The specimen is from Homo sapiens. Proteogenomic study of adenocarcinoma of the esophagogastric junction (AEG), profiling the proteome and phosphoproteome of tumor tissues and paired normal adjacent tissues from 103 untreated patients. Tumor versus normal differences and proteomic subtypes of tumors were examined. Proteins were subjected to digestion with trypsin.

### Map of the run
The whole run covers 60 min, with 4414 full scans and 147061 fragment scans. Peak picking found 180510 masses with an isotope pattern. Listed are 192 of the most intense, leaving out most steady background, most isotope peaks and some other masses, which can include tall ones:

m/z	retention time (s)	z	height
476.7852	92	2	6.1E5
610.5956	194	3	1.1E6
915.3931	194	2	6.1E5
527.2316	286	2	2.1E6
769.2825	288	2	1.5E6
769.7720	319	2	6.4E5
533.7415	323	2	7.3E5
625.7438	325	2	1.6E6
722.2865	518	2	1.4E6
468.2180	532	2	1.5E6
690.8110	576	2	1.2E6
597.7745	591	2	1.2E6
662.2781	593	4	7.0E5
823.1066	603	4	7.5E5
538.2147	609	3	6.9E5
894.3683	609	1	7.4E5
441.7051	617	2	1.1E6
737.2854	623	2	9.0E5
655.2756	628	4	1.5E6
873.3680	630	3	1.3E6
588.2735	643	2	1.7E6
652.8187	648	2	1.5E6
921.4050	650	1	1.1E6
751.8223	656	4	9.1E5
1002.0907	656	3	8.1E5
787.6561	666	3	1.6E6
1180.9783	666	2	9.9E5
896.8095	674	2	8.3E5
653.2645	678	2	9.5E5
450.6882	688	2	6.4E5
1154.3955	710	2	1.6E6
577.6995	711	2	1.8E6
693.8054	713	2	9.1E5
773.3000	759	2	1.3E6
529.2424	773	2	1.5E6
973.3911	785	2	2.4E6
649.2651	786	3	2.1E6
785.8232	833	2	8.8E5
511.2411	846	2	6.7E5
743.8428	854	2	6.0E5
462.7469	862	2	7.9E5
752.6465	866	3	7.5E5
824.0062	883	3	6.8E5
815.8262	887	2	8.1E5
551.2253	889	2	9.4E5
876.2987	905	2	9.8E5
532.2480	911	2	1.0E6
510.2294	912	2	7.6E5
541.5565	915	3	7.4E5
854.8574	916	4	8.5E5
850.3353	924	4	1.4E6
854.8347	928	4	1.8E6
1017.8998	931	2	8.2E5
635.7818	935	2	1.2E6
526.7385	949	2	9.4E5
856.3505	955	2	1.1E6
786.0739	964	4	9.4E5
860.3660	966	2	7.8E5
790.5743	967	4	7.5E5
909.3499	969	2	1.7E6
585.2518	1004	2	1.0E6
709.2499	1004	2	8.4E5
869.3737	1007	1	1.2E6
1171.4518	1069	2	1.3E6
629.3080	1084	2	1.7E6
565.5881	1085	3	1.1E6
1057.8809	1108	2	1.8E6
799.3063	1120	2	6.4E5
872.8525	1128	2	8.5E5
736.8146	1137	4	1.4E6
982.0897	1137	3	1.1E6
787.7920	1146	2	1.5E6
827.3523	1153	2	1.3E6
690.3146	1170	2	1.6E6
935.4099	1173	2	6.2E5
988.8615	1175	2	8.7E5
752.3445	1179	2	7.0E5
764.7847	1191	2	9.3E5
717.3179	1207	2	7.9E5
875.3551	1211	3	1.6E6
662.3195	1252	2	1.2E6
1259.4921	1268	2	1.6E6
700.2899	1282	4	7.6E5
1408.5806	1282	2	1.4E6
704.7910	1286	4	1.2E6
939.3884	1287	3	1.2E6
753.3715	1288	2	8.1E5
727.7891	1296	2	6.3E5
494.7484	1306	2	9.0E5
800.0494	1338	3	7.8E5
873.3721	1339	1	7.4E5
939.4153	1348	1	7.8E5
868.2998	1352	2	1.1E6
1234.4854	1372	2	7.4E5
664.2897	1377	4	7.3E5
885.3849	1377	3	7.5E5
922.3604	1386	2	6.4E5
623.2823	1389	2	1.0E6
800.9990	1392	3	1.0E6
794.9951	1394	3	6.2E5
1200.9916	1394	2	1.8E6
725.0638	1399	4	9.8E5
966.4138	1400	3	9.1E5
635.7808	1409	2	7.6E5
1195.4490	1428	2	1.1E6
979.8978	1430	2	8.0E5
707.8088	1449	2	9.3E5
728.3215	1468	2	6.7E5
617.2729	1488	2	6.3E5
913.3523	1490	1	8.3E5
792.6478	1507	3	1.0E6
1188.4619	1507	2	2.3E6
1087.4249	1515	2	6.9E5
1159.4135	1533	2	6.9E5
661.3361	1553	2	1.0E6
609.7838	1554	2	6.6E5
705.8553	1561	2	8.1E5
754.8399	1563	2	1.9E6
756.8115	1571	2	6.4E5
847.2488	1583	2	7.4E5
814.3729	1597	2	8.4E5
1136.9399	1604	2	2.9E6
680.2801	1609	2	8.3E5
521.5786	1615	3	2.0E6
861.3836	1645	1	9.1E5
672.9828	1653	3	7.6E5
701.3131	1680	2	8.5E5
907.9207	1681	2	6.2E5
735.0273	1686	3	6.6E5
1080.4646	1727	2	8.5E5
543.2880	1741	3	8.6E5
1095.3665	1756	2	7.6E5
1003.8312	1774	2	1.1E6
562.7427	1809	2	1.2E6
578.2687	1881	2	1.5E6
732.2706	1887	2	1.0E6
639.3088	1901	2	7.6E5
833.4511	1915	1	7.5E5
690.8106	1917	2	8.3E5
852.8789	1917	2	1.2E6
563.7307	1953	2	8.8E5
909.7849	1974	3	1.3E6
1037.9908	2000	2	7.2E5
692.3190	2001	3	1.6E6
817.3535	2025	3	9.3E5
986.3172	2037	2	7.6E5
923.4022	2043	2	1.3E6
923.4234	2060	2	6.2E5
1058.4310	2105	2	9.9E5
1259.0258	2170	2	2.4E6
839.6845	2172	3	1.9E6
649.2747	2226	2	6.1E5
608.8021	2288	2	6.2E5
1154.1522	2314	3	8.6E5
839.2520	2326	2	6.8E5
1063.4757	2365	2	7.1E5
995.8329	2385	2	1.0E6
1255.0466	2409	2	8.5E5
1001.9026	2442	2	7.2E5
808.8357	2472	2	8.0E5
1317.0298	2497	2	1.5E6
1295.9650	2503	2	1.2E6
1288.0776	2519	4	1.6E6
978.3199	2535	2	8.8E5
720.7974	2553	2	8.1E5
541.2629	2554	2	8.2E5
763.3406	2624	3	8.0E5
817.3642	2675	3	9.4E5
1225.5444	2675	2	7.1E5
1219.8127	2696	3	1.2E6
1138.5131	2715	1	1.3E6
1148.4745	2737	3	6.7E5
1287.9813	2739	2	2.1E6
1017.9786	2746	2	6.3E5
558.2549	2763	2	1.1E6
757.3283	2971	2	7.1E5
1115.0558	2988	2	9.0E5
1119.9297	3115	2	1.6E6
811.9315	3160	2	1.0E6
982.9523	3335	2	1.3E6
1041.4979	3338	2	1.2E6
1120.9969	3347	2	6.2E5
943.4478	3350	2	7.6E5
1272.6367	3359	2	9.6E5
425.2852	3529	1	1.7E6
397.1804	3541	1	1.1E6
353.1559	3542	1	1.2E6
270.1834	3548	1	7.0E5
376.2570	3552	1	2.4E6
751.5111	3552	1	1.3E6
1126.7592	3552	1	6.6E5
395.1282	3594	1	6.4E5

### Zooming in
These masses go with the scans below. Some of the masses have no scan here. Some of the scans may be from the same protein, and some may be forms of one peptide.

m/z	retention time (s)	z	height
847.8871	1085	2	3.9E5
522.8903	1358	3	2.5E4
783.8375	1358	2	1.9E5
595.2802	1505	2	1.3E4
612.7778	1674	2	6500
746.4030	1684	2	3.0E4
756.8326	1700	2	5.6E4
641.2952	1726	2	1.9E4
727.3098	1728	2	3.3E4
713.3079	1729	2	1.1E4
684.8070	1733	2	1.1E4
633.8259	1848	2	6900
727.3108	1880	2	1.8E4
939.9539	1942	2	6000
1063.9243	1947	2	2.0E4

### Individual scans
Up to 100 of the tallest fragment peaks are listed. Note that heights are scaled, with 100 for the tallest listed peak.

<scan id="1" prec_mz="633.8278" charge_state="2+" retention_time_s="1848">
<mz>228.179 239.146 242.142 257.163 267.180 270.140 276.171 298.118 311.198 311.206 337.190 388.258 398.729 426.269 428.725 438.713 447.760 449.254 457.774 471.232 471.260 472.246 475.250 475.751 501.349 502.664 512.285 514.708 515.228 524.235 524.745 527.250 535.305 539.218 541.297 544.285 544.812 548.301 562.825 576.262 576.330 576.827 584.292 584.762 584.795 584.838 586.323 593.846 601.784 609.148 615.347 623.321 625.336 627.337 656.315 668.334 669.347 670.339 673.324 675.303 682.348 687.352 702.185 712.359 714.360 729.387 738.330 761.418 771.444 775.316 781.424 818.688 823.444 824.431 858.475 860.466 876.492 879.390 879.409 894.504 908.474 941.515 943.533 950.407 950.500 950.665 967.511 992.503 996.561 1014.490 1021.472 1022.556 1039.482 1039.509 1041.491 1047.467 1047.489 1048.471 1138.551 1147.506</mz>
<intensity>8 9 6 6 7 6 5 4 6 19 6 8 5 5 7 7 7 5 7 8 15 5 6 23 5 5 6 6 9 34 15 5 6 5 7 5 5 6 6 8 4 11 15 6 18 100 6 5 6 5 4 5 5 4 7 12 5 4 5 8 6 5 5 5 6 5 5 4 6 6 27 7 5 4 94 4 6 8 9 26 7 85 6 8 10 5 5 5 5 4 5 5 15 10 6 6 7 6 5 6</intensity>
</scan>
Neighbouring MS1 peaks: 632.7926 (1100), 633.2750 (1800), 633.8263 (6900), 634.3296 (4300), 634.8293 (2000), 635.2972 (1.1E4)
Peptide call: VKT[+79.9663]PEMIIQK
How sure: 99%
Peak labels: {"584.838": "prec-H3PO4(2+)", "858.475": "y7", "941.515": "y8-H3PO4", "781.424": "b7-H3PO4", "894.504": "b8-H3PO4", "311.206": "b3-H3PO4", "584.795": "y9(2+) M+1", "1039.482": "y8", "471.260": "y8-H3PO4(2+)", "584.292": "y9(2+)", "668.334": "b6-H3PO4", "879.409": "b7", "471.232": "int PEMI", "388.258": "y3", "447.760": "b8-H3PO4(2+)", "257.163": "y2-H2O", "535.305": "y9-H3PO4(2+)", "992.503": "b8", "1022.556": "b9-H3PO4", "501.349": "y4", "1021.472": "y8-H2O", "615.347": "y5-NH3", "761.418": "y6"}

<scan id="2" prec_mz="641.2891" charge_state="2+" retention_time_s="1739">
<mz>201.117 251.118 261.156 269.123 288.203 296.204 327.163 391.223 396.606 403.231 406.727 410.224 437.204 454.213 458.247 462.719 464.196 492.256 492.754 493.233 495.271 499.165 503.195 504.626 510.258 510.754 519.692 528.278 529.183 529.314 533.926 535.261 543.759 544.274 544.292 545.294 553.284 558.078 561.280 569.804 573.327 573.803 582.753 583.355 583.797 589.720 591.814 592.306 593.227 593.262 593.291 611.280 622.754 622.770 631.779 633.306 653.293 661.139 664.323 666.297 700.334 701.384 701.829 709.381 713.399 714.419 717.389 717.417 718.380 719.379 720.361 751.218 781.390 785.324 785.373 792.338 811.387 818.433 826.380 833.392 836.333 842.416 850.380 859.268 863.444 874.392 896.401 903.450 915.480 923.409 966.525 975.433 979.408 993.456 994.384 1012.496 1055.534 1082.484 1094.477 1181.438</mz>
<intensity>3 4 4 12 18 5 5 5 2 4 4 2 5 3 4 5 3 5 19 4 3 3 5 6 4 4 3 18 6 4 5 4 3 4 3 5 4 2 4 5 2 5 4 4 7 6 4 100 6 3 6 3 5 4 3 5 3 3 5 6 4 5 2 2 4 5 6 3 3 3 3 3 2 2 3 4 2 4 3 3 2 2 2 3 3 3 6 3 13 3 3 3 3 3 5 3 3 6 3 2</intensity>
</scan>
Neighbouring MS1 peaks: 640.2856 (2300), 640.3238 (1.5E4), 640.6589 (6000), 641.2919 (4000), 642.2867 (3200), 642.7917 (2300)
Peptide call: GAAS[+79.9663]PTGSAVDIR
How sure: 99%
Peak labels: {"592.306": "prec-H3PO4(2+)", "492.754": "y10-H3PO4(2+)", "528.278": "y11-H3PO4(2+)", "288.203": "y2", "915.480": "y9", "269.123": "b4-H3PO4", "896.401": "b11-H3PO4", "717.389": "y7", "1082.484": "y10", "994.384": "b11", "458.247": "y9(2+)", "403.231": "y3", "818.433": "y8", "1055.534": "y11-H3PO4", "611.280": "b8-H3PO4", "573.327": "y5", "781.390": "b10-H3PO4"}

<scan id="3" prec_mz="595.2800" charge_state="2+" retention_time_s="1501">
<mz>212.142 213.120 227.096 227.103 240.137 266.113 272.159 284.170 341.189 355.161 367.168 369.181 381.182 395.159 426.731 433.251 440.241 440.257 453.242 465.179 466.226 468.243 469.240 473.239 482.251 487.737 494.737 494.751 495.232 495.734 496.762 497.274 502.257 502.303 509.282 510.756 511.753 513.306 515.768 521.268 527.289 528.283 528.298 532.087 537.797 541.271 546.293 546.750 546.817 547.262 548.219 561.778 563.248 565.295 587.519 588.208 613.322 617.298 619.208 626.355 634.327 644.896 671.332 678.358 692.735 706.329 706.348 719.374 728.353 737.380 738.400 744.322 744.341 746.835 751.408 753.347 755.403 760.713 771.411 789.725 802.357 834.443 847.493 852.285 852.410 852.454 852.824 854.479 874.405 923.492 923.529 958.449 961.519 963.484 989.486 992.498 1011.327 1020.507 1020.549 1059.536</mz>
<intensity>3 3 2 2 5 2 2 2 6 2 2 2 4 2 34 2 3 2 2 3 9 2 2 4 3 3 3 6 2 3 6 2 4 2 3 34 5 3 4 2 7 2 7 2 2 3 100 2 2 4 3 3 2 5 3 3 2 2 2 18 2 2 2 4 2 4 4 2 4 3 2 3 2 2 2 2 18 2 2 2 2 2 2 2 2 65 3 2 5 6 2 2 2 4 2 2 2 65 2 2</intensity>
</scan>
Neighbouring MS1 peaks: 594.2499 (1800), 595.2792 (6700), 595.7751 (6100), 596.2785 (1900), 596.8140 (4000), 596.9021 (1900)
Peptide call: VS[+79.9663]APEVSVGHK
How sure: 99%
Peak labels: {"546.293": "prec-H3PO4(2+)", "852.454": "y8", "426.731": "y8(2+)", "755.403": "y7", "626.355": "y6", "466.226": "b5-H3PO4", "527.289": "y5", "923.492": "y9", "341.189": "y3", "496.762": "y10-H3PO4(2+)", "565.295": "b6-H3PO4", "240.137": "b3-H3PO4", "473.239": "b10-H3PO4(2+)", "381.182": "int SVGH", "737.380": "y7-H2O", "509.282": "y5-H2O", "834.443": "y8-H2O", "453.242": "y9-H2O(2+)", "751.408": "b8-H3PO4", "284.170": "y2", "992.498": "y10-H3PO4", "440.257": "y4", "227.103": "int PE"}

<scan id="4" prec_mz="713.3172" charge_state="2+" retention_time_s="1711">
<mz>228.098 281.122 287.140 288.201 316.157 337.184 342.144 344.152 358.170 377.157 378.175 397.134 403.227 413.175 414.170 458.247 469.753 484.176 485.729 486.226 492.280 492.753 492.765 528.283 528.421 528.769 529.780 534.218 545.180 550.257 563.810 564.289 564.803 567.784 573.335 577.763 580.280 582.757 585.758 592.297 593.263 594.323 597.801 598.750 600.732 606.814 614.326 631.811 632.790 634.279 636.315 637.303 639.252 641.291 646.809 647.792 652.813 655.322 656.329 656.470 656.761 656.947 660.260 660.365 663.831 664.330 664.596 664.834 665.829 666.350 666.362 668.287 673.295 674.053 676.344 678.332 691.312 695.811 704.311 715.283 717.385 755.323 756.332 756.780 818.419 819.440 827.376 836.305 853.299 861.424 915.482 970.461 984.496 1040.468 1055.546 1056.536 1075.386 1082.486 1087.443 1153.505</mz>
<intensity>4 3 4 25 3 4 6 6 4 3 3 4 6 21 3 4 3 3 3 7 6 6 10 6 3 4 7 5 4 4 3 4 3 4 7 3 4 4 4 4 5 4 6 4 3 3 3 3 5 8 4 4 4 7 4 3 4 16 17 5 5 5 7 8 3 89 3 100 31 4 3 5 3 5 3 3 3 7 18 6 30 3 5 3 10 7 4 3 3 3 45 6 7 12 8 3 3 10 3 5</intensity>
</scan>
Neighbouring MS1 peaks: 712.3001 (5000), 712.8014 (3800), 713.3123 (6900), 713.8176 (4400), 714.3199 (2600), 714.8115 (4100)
Relative to scan 2, the neutral mass is about 144.06 Da heavier. The peaks in common include scan 2's y2, y3, y5, y7, y8, y9, y9(2+) and y10.
Peptide call: GSGAAS[+79.9663]PTGSAVDIR
How sure: 99%
Peak labels: {"664.834": "prec-H3PO4(2+) M+1", "664.330": "prec-H3PO4(2+)", "915.482": "y9", "717.385": "y7", "288.201": "y2", "413.175": "b6-H3PO4", "704.311": "prec-H2O(2+)", "1040.468": "b13-H3PO4", "1082.486": "y10", "818.419": "y8", "660.365": "y6", "1055.546": "y11-H3PO4", "573.335": "y5", "641.291": "y13(2+)", "984.496": "y10-H3PO4", "528.283": "y11-H3PO4(2+)", "403.227": "y3", "492.753": "y10-H3PO4(2+)", "344.152": "b5", "668.287": "b9-H3PO4", "1153.505": "y11", "592.297": "y13-H3PO4(2+)", "458.247": "y9(2+)", "316.157": "a5", "755.323": "b10-H3PO4", "853.299": "b10"}

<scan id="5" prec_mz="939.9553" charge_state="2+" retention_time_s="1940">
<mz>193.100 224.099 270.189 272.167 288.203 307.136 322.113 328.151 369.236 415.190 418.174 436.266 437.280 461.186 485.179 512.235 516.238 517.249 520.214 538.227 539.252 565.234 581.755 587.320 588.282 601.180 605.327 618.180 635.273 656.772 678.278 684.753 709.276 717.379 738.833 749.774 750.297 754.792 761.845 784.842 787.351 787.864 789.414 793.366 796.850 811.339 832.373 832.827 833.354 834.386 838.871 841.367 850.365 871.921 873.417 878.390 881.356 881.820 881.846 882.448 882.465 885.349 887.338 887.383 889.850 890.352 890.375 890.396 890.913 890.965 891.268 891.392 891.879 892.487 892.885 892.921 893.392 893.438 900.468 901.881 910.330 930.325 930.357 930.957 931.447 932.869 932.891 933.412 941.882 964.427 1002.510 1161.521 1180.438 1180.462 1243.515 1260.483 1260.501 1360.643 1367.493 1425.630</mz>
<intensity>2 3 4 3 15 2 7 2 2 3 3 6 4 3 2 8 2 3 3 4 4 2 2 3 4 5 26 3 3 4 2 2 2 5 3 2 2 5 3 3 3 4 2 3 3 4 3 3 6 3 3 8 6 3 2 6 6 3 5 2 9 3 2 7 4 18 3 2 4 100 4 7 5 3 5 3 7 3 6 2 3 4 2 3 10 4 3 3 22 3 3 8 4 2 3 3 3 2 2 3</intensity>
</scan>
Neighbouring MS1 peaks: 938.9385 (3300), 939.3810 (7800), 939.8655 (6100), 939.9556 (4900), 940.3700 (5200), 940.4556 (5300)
Peptide call: RLPS[+79.9663]GSGAASPTGSAVDIR
How sure: 15%
Also possible: RLPSGS[+79.9663]GAASPTGSAVDIR (prob. 10%)
These differ only in where the modification sits.
Peak labels under the best match: {"890.965": "prec-H3PO4(2+)", "288.203": "y2", "931.447": "prec-NH3(2+)", "436.266": "b4-H3PO4", "717.379": "y7", "270.189": "b2", "796.850": "y17-NH3(2+)", "787.351": "b17-H2O(2+)", "1002.510": "y10", "930.957": "prec-H2O(2+)", "738.833": "b16(2+)", "964.427": "b10", "581.755": "b12(2+)", "516.238": "b4-H2O", "678.278": "b6"}

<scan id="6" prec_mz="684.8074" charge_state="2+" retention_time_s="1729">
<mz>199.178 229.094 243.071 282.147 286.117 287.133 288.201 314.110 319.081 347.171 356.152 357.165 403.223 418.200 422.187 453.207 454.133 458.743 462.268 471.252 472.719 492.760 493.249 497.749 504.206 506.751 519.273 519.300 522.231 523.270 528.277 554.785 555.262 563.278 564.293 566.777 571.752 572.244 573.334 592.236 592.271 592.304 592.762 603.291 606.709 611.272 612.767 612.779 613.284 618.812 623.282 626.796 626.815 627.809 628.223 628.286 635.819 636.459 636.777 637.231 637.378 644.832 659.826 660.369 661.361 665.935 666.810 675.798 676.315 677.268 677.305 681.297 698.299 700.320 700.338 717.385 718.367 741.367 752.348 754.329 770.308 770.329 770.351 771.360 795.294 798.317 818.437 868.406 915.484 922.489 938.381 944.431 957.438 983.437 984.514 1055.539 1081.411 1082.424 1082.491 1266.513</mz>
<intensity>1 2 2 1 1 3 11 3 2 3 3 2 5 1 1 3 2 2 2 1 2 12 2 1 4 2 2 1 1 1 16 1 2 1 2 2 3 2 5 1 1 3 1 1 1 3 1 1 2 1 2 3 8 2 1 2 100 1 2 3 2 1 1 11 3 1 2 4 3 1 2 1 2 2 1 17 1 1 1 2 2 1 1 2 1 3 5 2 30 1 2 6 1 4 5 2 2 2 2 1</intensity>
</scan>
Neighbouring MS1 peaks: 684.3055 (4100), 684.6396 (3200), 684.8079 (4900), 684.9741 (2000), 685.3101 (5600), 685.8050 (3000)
Against scan 4, this peptide measures about 57.02 Da lighter. Recurring here: scan 4's y2, y3, y5, y6, y7, y8, y9 and y10. Shifted by that mass, divided by the ion's charge: that scan's b5 to 287.133 (b4 here), y13(2+) to 612.779 (y12(2+) here).
Peptide call: SGAAS[+79.9663]PTGSAVDIR
How sure: 99%
Peak labels: {"635.819": "prec-H3PO4(2+)", "915.484": "y9", "717.385": "y7", "528.277": "y11-H3PO4(2+)", "492.760": "y10-H3PO4(2+)", "660.369": "y6", "288.201": "y2", "573.334": "y5", "818.437": "y8", "403.223": "y3", "984.514": "y10-H3PO4", "983.437": "b12-H3PO4", "675.798": "prec-H2O(2+)", "287.133": "b4", "453.207": "b6-H3PO4", "356.152": "b5-H3PO4", "592.304": "y13-H3PO4(2+)", "611.272": "b8-H3PO4", "1082.424": "b12 M+1", "1081.411": "b12", "1082.491": "y10", "698.299": "b9-H3PO4", "868.406": "b11-H3PO4", "454.133": "b5", "1055.539": "y11-H3PO4", "612.779": "y12(2+)"}

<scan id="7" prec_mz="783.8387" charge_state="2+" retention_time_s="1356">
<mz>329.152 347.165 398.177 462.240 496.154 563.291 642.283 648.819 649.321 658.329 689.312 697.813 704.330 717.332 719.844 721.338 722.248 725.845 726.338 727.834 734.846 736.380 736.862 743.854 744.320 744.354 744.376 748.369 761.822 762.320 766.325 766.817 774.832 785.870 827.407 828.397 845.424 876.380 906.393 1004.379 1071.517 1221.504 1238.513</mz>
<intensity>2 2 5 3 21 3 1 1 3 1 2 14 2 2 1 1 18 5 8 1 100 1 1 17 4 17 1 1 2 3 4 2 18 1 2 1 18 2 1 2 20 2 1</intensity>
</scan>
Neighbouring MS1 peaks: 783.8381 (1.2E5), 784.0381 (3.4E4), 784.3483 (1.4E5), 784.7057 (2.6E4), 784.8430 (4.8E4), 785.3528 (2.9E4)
Peptide call: GDRS[+79.9663]PEPGQTWTR
How sure: 99%
Peak labels: {"734.846": "prec-H3PO4(2+)", "496.154": "b4", "1071.517": "y9", "774.832": "prec-H2O(2+)", "722.248": "b6", "845.424": "y7", "697.813": "y11(2+)", "398.177": "b4-H3PO4", "462.240": "y3", "563.291": "y4", "329.152": "b3", "827.407": "y7-H2O", "1004.379": "b9", "1238.513": "y10", "748.369": "y6", "648.819": "y11-H3PO4(2+)", "828.397": "y7-NH3"}

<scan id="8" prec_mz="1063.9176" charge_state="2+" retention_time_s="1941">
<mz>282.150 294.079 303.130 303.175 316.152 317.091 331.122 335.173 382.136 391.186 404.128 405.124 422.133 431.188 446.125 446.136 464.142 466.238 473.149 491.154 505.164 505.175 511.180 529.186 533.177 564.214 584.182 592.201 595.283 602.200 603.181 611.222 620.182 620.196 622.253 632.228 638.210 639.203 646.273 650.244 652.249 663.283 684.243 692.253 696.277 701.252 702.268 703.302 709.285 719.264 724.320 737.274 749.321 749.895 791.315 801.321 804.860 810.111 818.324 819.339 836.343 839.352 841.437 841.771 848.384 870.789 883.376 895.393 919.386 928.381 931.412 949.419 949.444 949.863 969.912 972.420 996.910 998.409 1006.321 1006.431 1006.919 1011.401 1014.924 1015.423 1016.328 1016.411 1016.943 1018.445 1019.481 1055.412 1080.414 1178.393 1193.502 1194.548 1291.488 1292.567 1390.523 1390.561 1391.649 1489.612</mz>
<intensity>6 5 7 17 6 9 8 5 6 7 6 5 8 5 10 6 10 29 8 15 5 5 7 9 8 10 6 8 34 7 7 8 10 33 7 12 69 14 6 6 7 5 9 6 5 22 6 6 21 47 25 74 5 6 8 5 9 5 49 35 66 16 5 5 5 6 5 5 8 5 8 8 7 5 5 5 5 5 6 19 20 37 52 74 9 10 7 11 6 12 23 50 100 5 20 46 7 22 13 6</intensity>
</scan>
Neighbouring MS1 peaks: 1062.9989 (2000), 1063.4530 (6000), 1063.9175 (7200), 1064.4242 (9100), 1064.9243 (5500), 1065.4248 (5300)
Peptide call: SSC[+57.0215]SSEVVLS[+79.9663]GDDEEYQR
How sure: 99%
Peak labels: {"1193.502": "y10-H3PO4", "1015.423": "prec-H3PO4(2+) M+1", "737.274": "b7", "638.210": "b6", "836.343": "b8", "1014.924": "prec-H3PO4(2+)", "1178.393": "y9", "818.324": "b8-H2O", "719.264": "b7-H2O", "1292.567": "y11-H3PO4", "1011.401": "y8", "595.283": "y4", "620.196": "b6-H2O", "466.238": "y3", "724.320": "y5", "1080.414": "y9-H3PO4", "1390.561": "y11", "709.285": "a7", "1291.488": "y10", "303.175": "y2", "839.352": "y6", "491.154": "b5-H2O", "1391.649": "y12-H3PO4", "1055.412": "prec-NH3(2+)", "1018.445": "b10-H3PO4", "464.142": "int C[+57.0215]SSE", "317.091": "b3-H2O", "931.412": "b9-H2O", "422.133": "b4", "949.419": "b9", "1489.612": "y12", "404.128": "b4-H2O", "316.152": "int SEV", "801.321": "y13-NH3(2+)"}

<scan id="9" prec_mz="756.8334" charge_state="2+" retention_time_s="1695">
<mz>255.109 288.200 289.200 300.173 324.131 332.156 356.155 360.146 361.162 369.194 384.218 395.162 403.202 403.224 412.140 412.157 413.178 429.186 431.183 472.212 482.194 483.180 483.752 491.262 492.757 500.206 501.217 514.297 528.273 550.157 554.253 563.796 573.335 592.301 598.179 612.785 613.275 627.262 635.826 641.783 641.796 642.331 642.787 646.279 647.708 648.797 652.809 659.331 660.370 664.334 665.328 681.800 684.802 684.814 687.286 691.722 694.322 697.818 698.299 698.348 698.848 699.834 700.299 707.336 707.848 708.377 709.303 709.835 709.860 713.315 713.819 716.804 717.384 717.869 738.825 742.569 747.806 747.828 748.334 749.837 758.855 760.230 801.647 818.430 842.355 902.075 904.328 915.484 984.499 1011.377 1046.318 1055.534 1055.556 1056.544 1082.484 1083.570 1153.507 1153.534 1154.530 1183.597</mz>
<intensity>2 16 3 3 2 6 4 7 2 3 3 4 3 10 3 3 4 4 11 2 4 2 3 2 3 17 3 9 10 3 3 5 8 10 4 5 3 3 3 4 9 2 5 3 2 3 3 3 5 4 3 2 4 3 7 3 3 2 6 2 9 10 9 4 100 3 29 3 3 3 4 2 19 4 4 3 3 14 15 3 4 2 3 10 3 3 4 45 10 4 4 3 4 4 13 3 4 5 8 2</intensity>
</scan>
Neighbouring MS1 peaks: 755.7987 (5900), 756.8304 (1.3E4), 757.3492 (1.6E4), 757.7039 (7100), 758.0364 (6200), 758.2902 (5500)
Compared with scan 4, the neutral mass is about 87.03 Da heavier. Recurring here: scan 4's y2, y3, y5, y6, y7, y8, y9 and y10. Shifted by that mass, divided by the ion's charge: that scan's b5 to 431.183 (b6 here), y13(2+) to 684.814 (y14(2+) here).
Peptide call: SGSGAAS[+79.9663]PTGSAVDIR
How sure: 99%
Peak labels: {"707.848": "prec-H3PO4(2+)", "915.484": "y9", "717.384": "y7", "500.206": "b7-H3PO4", "288.200": "y2", "748.334": "prec-NH3(2+)", "747.828": "prec-H2O(2+)", "1082.484": "y10", "431.183": "b6", "528.273": "y11-H3PO4(2+)", "592.301": "y13-H3PO4(2+)", "984.499": "y10-H3PO4", "818.430": "y8", "403.224": "y3", "573.335": "y5", "360.146": "b5", "698.299": "b9-H3PO4", "332.156": "a5", "612.785": "y12(2+)", "1153.534": "y11", "563.796": "y12-H3PO4(2+)", "660.370": "y6", "598.179": "b7", "1055.556": "y11-H3PO4", "1011.377": "b12", "413.178": "b6-H2O", "664.334": "y15-H3PO4(2+)", "713.819": "y15(2+) M+1", "635.826": "y14-H3PO4(2+)", "684.814": "y14(2+)", "713.315": "y15(2+)", "842.355": "b11-H3PO4", "492.757": "y10-H3PO4(2+)", "1183.597": "y13-H3PO4"}

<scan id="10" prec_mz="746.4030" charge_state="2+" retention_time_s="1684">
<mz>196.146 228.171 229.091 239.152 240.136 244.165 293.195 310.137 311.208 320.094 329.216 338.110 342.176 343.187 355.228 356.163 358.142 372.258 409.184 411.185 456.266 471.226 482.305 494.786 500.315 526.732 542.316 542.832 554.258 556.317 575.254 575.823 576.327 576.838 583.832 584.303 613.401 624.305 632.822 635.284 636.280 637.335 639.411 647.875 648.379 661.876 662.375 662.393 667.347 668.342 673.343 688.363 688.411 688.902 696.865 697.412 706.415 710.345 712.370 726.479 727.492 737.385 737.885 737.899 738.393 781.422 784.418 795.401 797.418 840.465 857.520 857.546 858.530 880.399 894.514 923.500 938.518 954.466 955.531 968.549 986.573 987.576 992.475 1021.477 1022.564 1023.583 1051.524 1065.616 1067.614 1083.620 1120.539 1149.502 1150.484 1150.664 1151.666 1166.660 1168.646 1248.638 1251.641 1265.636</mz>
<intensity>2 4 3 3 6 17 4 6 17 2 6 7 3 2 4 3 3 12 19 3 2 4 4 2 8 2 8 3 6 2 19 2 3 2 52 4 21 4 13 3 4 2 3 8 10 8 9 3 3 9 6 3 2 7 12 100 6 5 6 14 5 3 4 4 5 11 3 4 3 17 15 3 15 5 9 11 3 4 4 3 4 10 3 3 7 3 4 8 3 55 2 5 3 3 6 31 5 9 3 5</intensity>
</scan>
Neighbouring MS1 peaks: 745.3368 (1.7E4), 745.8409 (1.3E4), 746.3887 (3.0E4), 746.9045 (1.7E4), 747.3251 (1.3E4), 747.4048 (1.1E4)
Relative to scan 1, this peptide measures about 225.15 Da heavier. Shifted by that mass, divided by the ion's charge: scan 1's y3 to 613.401 (y5 here), y6 to 986.573 (y8 here), y7 to 1083.620 (y9 here), y9(2+) to 696.865 (y11(2+) here).
Peptide call: VKT[+79.9663]PEMIIQKPK
How sure: 99%
Peak labels: {"697.412": "prec-H3PO4(2+)", "1083.620": "y9", "583.832": "y10-H3PO4(2+)", "1166.660": "y10-H3PO4", "613.401": "y5", "409.184": "b3", "311.208": "b3-H3PO4", "244.165": "y2", "858.530": "y7 M+1", "857.520": "y7", "726.479": "y6", "632.822": "y10(2+)", "372.258": "y3", "696.865": "y11(2+)", "781.422": "b7-H3PO4", "648.379": "y11-H3PO4(2+) M+1", "668.342": "b6-H3PO4", "894.514": "b8-H3PO4", "1248.638": "b10", "542.316": "y9(2+)", "1065.616": "y9-H2O", "647.875": "y11-H3PO4(2+)", "500.315": "y4", "1022.564": "b9-H3PO4", "712.370": "int PEMIIQ", "673.343": "b11(2+)", "738.393": "prec-NH3(2+) M+1", "471.226": "int PEMI", "737.885": "prec-NH3(2+)", "228.171": "b2", "986.573": "y8", "482.305": "y4-H2O", "624.305": "y10-NH3(2+)", "355.228": "y3-NH3", "968.549": "y8-H2O", "358.142": "int PEM", "992.475": "b8", "635.284": "b5", "1150.664": "b10-H3PO4", "737.385": "prec-H2O(2+)", "688.363": "y11-NH3(2+)", "1120.539": "b9"}

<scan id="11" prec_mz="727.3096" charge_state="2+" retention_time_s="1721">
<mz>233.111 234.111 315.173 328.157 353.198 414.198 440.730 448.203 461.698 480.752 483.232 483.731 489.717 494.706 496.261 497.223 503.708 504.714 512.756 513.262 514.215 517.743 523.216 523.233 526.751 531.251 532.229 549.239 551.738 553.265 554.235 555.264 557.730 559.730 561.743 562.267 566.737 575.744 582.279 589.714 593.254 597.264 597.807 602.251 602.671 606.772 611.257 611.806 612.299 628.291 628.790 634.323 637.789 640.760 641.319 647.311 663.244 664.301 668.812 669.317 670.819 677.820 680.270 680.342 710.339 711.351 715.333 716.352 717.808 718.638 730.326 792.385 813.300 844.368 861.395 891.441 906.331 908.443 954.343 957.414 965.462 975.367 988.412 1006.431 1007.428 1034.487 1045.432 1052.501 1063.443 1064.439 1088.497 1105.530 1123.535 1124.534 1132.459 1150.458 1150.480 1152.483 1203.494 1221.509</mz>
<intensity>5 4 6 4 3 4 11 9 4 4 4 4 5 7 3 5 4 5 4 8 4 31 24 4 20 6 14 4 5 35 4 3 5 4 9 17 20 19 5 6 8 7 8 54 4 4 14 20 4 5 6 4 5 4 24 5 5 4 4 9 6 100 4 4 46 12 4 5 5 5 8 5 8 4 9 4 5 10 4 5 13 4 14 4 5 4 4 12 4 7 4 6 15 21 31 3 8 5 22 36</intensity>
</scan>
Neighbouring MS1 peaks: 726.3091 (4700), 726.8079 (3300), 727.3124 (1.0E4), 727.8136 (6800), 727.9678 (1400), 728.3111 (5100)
Peptide call: LPSGSGAAS[+79.9663]PTGSAVD
How sure: 85%
Peak labels: {"710.339": "b9-H3PO4", "1221.509": "b14", "1132.459": "b13-H2O", "641.319": "b8", "1203.494": "b14-H2O", "1123.535": "b14-H3PO4", "988.412": "b11-H2O", "965.462": "b12-H3PO4", "1052.501": "b13-H3PO4", "908.443": "b11-H3PO4", "448.203": "y5", "513.262": "int PTGSAV", "1150.480": "b13", "813.300": "y8", "531.251": "y6-H2O", "628.291": "y7-H2O", "233.111": "y2", "715.333": "y8-H3PO4", "414.198": "int PTGSA", "1063.443": "b12", "1045.432": "b12-H2O", "1006.431": "b11"}

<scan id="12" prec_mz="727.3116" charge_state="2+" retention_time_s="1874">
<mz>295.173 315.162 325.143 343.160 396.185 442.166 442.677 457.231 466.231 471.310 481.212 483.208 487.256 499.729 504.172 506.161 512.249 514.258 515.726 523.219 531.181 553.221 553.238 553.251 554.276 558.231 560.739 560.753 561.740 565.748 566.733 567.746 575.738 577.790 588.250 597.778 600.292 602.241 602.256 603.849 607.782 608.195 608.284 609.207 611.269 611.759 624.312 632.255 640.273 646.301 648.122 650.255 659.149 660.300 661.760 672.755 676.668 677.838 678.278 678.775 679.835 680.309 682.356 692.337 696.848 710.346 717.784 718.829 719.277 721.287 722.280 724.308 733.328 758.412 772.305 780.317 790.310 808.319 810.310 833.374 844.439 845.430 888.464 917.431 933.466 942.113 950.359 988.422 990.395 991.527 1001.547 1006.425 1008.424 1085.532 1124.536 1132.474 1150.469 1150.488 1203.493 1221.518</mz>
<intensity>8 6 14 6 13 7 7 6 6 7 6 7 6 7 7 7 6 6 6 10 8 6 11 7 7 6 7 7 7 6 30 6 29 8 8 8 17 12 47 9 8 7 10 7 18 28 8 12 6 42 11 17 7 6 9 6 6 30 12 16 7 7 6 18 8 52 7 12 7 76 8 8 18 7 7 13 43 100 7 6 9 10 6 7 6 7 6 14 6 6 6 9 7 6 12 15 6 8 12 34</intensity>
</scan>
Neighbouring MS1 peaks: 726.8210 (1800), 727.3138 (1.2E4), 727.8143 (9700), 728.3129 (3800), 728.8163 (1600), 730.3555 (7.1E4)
Same precursor as scan 11, but 3 min later. A modification may sit on another residue here, which would move the fragments between the two sites. Shared peaks include scan 11's b11, b13 and b14.
Peptide call: LPSGS[+79.9663]GAASPTGSAVD
How sure: 55%
Also possible: LPS[+79.9663]GSGAASPTGSAVD (prob. 30%)
These differ only in where the modification sits.
Peak labels under the best match: {"808.319": "b9", "721.287": "b8", "710.346": "b9-H3PO4", "790.310": "b9-H2O", "646.301": "y7", "1221.518": "b14", "733.328": "y8", "650.255": "b7", "1132.474": "b13-H2O", "988.422": "b11-H2O", "1203.493": "b14-H2O", "1006.425": "b11", "343.160": "int SPTG", "1150.469": "b13", "315.162": "int GSAV"}

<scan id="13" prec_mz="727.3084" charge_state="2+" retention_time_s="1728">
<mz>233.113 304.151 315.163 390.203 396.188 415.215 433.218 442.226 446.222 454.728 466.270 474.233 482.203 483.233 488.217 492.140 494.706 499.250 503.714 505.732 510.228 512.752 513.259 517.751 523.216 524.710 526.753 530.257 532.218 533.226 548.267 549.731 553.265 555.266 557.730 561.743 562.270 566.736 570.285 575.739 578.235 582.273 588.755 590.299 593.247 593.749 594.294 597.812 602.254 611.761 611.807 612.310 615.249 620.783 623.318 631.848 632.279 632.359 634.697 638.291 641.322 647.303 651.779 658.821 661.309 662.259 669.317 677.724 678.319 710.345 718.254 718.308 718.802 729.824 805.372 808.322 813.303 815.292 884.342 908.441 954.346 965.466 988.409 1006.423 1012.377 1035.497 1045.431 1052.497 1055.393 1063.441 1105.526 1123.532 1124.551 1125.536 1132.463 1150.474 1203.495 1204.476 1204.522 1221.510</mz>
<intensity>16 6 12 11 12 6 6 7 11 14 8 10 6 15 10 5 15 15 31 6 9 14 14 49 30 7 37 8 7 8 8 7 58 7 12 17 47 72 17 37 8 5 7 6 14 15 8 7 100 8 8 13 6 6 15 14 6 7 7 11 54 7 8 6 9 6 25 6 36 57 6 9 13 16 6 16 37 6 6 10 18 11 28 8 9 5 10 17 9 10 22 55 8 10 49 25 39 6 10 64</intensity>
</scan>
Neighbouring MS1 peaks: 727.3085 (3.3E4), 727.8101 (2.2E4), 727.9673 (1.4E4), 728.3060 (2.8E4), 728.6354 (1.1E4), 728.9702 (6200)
The same precursor as scan 11 and at about the same time. Shared peaks include scan 11's b8, b11, b12, b13, b14, y2 and y8.
Peptide call: LPSGSGAAS[+79.9663]PTGSAVD
How sure: 75%
Also possible: PLSGSGAAS[+79.9663]PTGSAVD (prob. 20%)
These differ by one swap of neighbours.
Peak labels under the best match: {"1221.510": "b14", "710.345": "b9-H3PO4", "1123.532": "b14-H3PO4", "641.322": "b8", "1132.463": "b13-H2O", "1203.495": "b14-H2O", "813.303": "y8", "678.319": "prec-H3PO4(2+)", "988.409": "b11-H2O", "1150.474": "b13", "570.285": "b7", "1052.497": "b13-H3PO4", "233.113": "y2", "808.322": "b9", "499.250": "b6", "623.318": "b8-H2O", "718.802": "prec-NH3(2+)", "965.466": "b12-H3PO4", "1063.441": "b12", "1045.431": "b12-H2O", "908.441": "b11-H3PO4", "718.308": "prec-H2O(2+)", "1006.423": "b11", "442.226": "b5", "884.342": "y9", "304.151": "y3"}

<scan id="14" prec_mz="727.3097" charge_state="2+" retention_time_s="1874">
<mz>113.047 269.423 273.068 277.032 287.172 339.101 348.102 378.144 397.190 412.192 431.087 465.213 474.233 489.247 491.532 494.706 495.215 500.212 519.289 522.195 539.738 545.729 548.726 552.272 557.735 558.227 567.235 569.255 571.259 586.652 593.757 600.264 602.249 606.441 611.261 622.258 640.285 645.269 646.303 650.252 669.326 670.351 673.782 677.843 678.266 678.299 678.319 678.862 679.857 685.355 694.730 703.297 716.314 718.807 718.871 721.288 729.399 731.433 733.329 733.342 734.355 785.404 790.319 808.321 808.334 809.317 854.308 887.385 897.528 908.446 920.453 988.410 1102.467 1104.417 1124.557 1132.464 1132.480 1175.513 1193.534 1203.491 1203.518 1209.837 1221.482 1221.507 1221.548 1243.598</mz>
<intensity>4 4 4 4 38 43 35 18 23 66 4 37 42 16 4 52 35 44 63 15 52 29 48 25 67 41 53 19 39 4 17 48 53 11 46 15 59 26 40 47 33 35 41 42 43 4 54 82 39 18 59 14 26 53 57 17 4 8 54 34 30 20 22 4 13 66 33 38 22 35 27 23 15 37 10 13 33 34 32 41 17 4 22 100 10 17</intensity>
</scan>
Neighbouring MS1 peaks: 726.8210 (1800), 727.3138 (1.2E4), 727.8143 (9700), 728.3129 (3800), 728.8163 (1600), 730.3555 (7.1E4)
Peptide call: LPS[+79.9663]GSGAASPTGSAVD
How sure: 50%
Also possible: LPSGS[+79.9663]GAASPTGSAVD (prob. 35%)
These differ only in where the modification sits.
Peak labels under the best match: {"1221.507": "b14", "678.319": "prec-H3PO4(2+)", "650.252": "b7", "1203.491": "b14-H2O", "646.303": "y7", "908.446": "b11-H3PO4", "733.342": "y8", "552.272": "b7-H3PO4", "988.410": "b11-H2O", "790.319": "b9-H2O", "378.144": "b3", "721.288": "b8", "622.258": "a7", "522.195": "b5", "1132.464": "b13-H2O", "808.321": "b9"}

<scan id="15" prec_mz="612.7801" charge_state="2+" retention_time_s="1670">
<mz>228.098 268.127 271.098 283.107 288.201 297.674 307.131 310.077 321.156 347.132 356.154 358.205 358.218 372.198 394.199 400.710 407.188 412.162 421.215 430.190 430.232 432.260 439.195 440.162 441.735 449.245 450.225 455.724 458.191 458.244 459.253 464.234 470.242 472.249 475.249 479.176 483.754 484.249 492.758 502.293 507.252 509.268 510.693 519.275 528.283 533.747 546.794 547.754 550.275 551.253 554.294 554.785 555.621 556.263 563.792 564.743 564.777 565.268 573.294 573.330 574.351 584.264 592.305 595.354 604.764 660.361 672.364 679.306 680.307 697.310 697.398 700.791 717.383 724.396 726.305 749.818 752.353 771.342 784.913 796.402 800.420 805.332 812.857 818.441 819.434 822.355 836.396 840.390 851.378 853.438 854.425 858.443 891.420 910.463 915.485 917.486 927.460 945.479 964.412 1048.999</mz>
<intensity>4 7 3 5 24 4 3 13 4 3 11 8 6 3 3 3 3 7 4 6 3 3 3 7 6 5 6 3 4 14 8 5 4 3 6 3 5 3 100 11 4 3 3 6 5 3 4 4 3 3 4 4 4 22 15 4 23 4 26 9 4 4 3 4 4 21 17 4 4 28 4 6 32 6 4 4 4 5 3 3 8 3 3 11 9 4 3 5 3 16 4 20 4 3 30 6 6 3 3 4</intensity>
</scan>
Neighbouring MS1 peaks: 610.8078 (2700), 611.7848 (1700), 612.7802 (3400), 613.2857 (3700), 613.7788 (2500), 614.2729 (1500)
Against scan 2, this peptide measures about 57.02 Da lighter. The peaks in common include scan 2's y2, y5, y7, y9 and y9(2+).
Peptide call: AAS[+79.9663]PTGSAVDIR
How sure: 99%
Peak labels: {"492.758": "y10-H3PO4(2+)", "717.383": "y7", "915.485": "y9", "288.201": "y2", "660.361": "y6", "563.792": "prec-H3PO4(2+)", "458.244": "y9(2+)", "310.077": "b3", "502.293": "y4", "573.330": "y5", "800.420": "y8-H2O", "400.710": "y8-H2O(2+)"}

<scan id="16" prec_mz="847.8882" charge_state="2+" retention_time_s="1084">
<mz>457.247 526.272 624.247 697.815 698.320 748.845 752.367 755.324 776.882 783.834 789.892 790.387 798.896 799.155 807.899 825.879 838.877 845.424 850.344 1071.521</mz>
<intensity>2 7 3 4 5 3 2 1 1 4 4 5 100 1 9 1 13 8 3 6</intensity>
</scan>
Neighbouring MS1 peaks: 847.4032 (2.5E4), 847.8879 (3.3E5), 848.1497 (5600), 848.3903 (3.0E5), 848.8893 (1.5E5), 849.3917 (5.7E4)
Compared with scan 7, the neutral mass is about 128.10 Da heavier. Recurring here: scan 7's y7, y9 and y11(2+). Moved by the same mass: that scan's b3 to 457.247 (b4 here), b4 to 624.247 (b5 here), b6 to 850.344 (b7 here).
Peptide call: KGDRS[+79.9663]PEPGQTWTR
How sure: 90%
Peak labels: {"798.896": "prec-H3PO4(2+)", "838.877": "prec-H2O(2+)", "845.424": "y7", "526.272": "b5-H3PO4", "1071.521": "y9", "698.320": "y11(2+) M+1", "697.815": "y11(2+)", "783.834": "y13(2+)", "850.344": "b7", "624.247": "b5", "752.367": "b7-H3PO4", "457.247": "b4", "755.324": "y12(2+)"}

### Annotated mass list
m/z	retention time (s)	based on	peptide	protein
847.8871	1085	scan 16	KGDRS[+79.9663]PEPGQTWTR	AHNAK
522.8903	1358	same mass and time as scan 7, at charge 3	GDRS[+79.9663]PEPGQTWTR	AHNAK
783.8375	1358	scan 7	GDRS[+79.9663]PEPGQTWTR	AHNAK
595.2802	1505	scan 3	VS[+79.9663]APEVSVGHK	AHNAK
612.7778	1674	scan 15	AAS[+79.9663]PTGSAVDIR	AHNAK
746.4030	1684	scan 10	VKT[+79.9663]PEMIIQKPK	AHNAK
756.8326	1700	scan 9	SGSGAAS[+79.9663]PTGSAVDIR	AHNAK
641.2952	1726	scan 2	GAAS[+79.9663]PTGSAVDIR	AHNAK
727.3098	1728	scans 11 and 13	LPSGSGAAS[+79.9663]PTGSAVD	AHNAK
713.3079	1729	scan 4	GSGAAS[+79.9663]PTGSAVDIR	AHNAK
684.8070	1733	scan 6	SGAAS[+79.9663]PTGSAVDIR	AHNAK
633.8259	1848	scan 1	VKT[+79.9663]PEMIIQK	AHNAK
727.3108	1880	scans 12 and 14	LPSGS[+79.9663]GAASPTGSAVD (site uncertain)	AHNAK
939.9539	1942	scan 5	RLPS[+79.9663]GSGAASPTGSAVDIR (only a guess)	AHNAK, if the peptide is right
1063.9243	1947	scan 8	SSC[+57.0215]SSEVVLS[+79.9663]GDDEEYQR	AHNAK

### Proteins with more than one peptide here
- Scans 1, 2, 3, 4, 6, 7, 8, 9, 10, 11, 12, 14, 15 and 16: 12 peptides of Neuroblast differentiation-associated protein AHNAK (AHNAK, Q09666). These scans cover residues 89-102, 106-123, 208-225, 331-341 and 488-499 of its 5890 residues. Scans 5 and 13 may belong here too.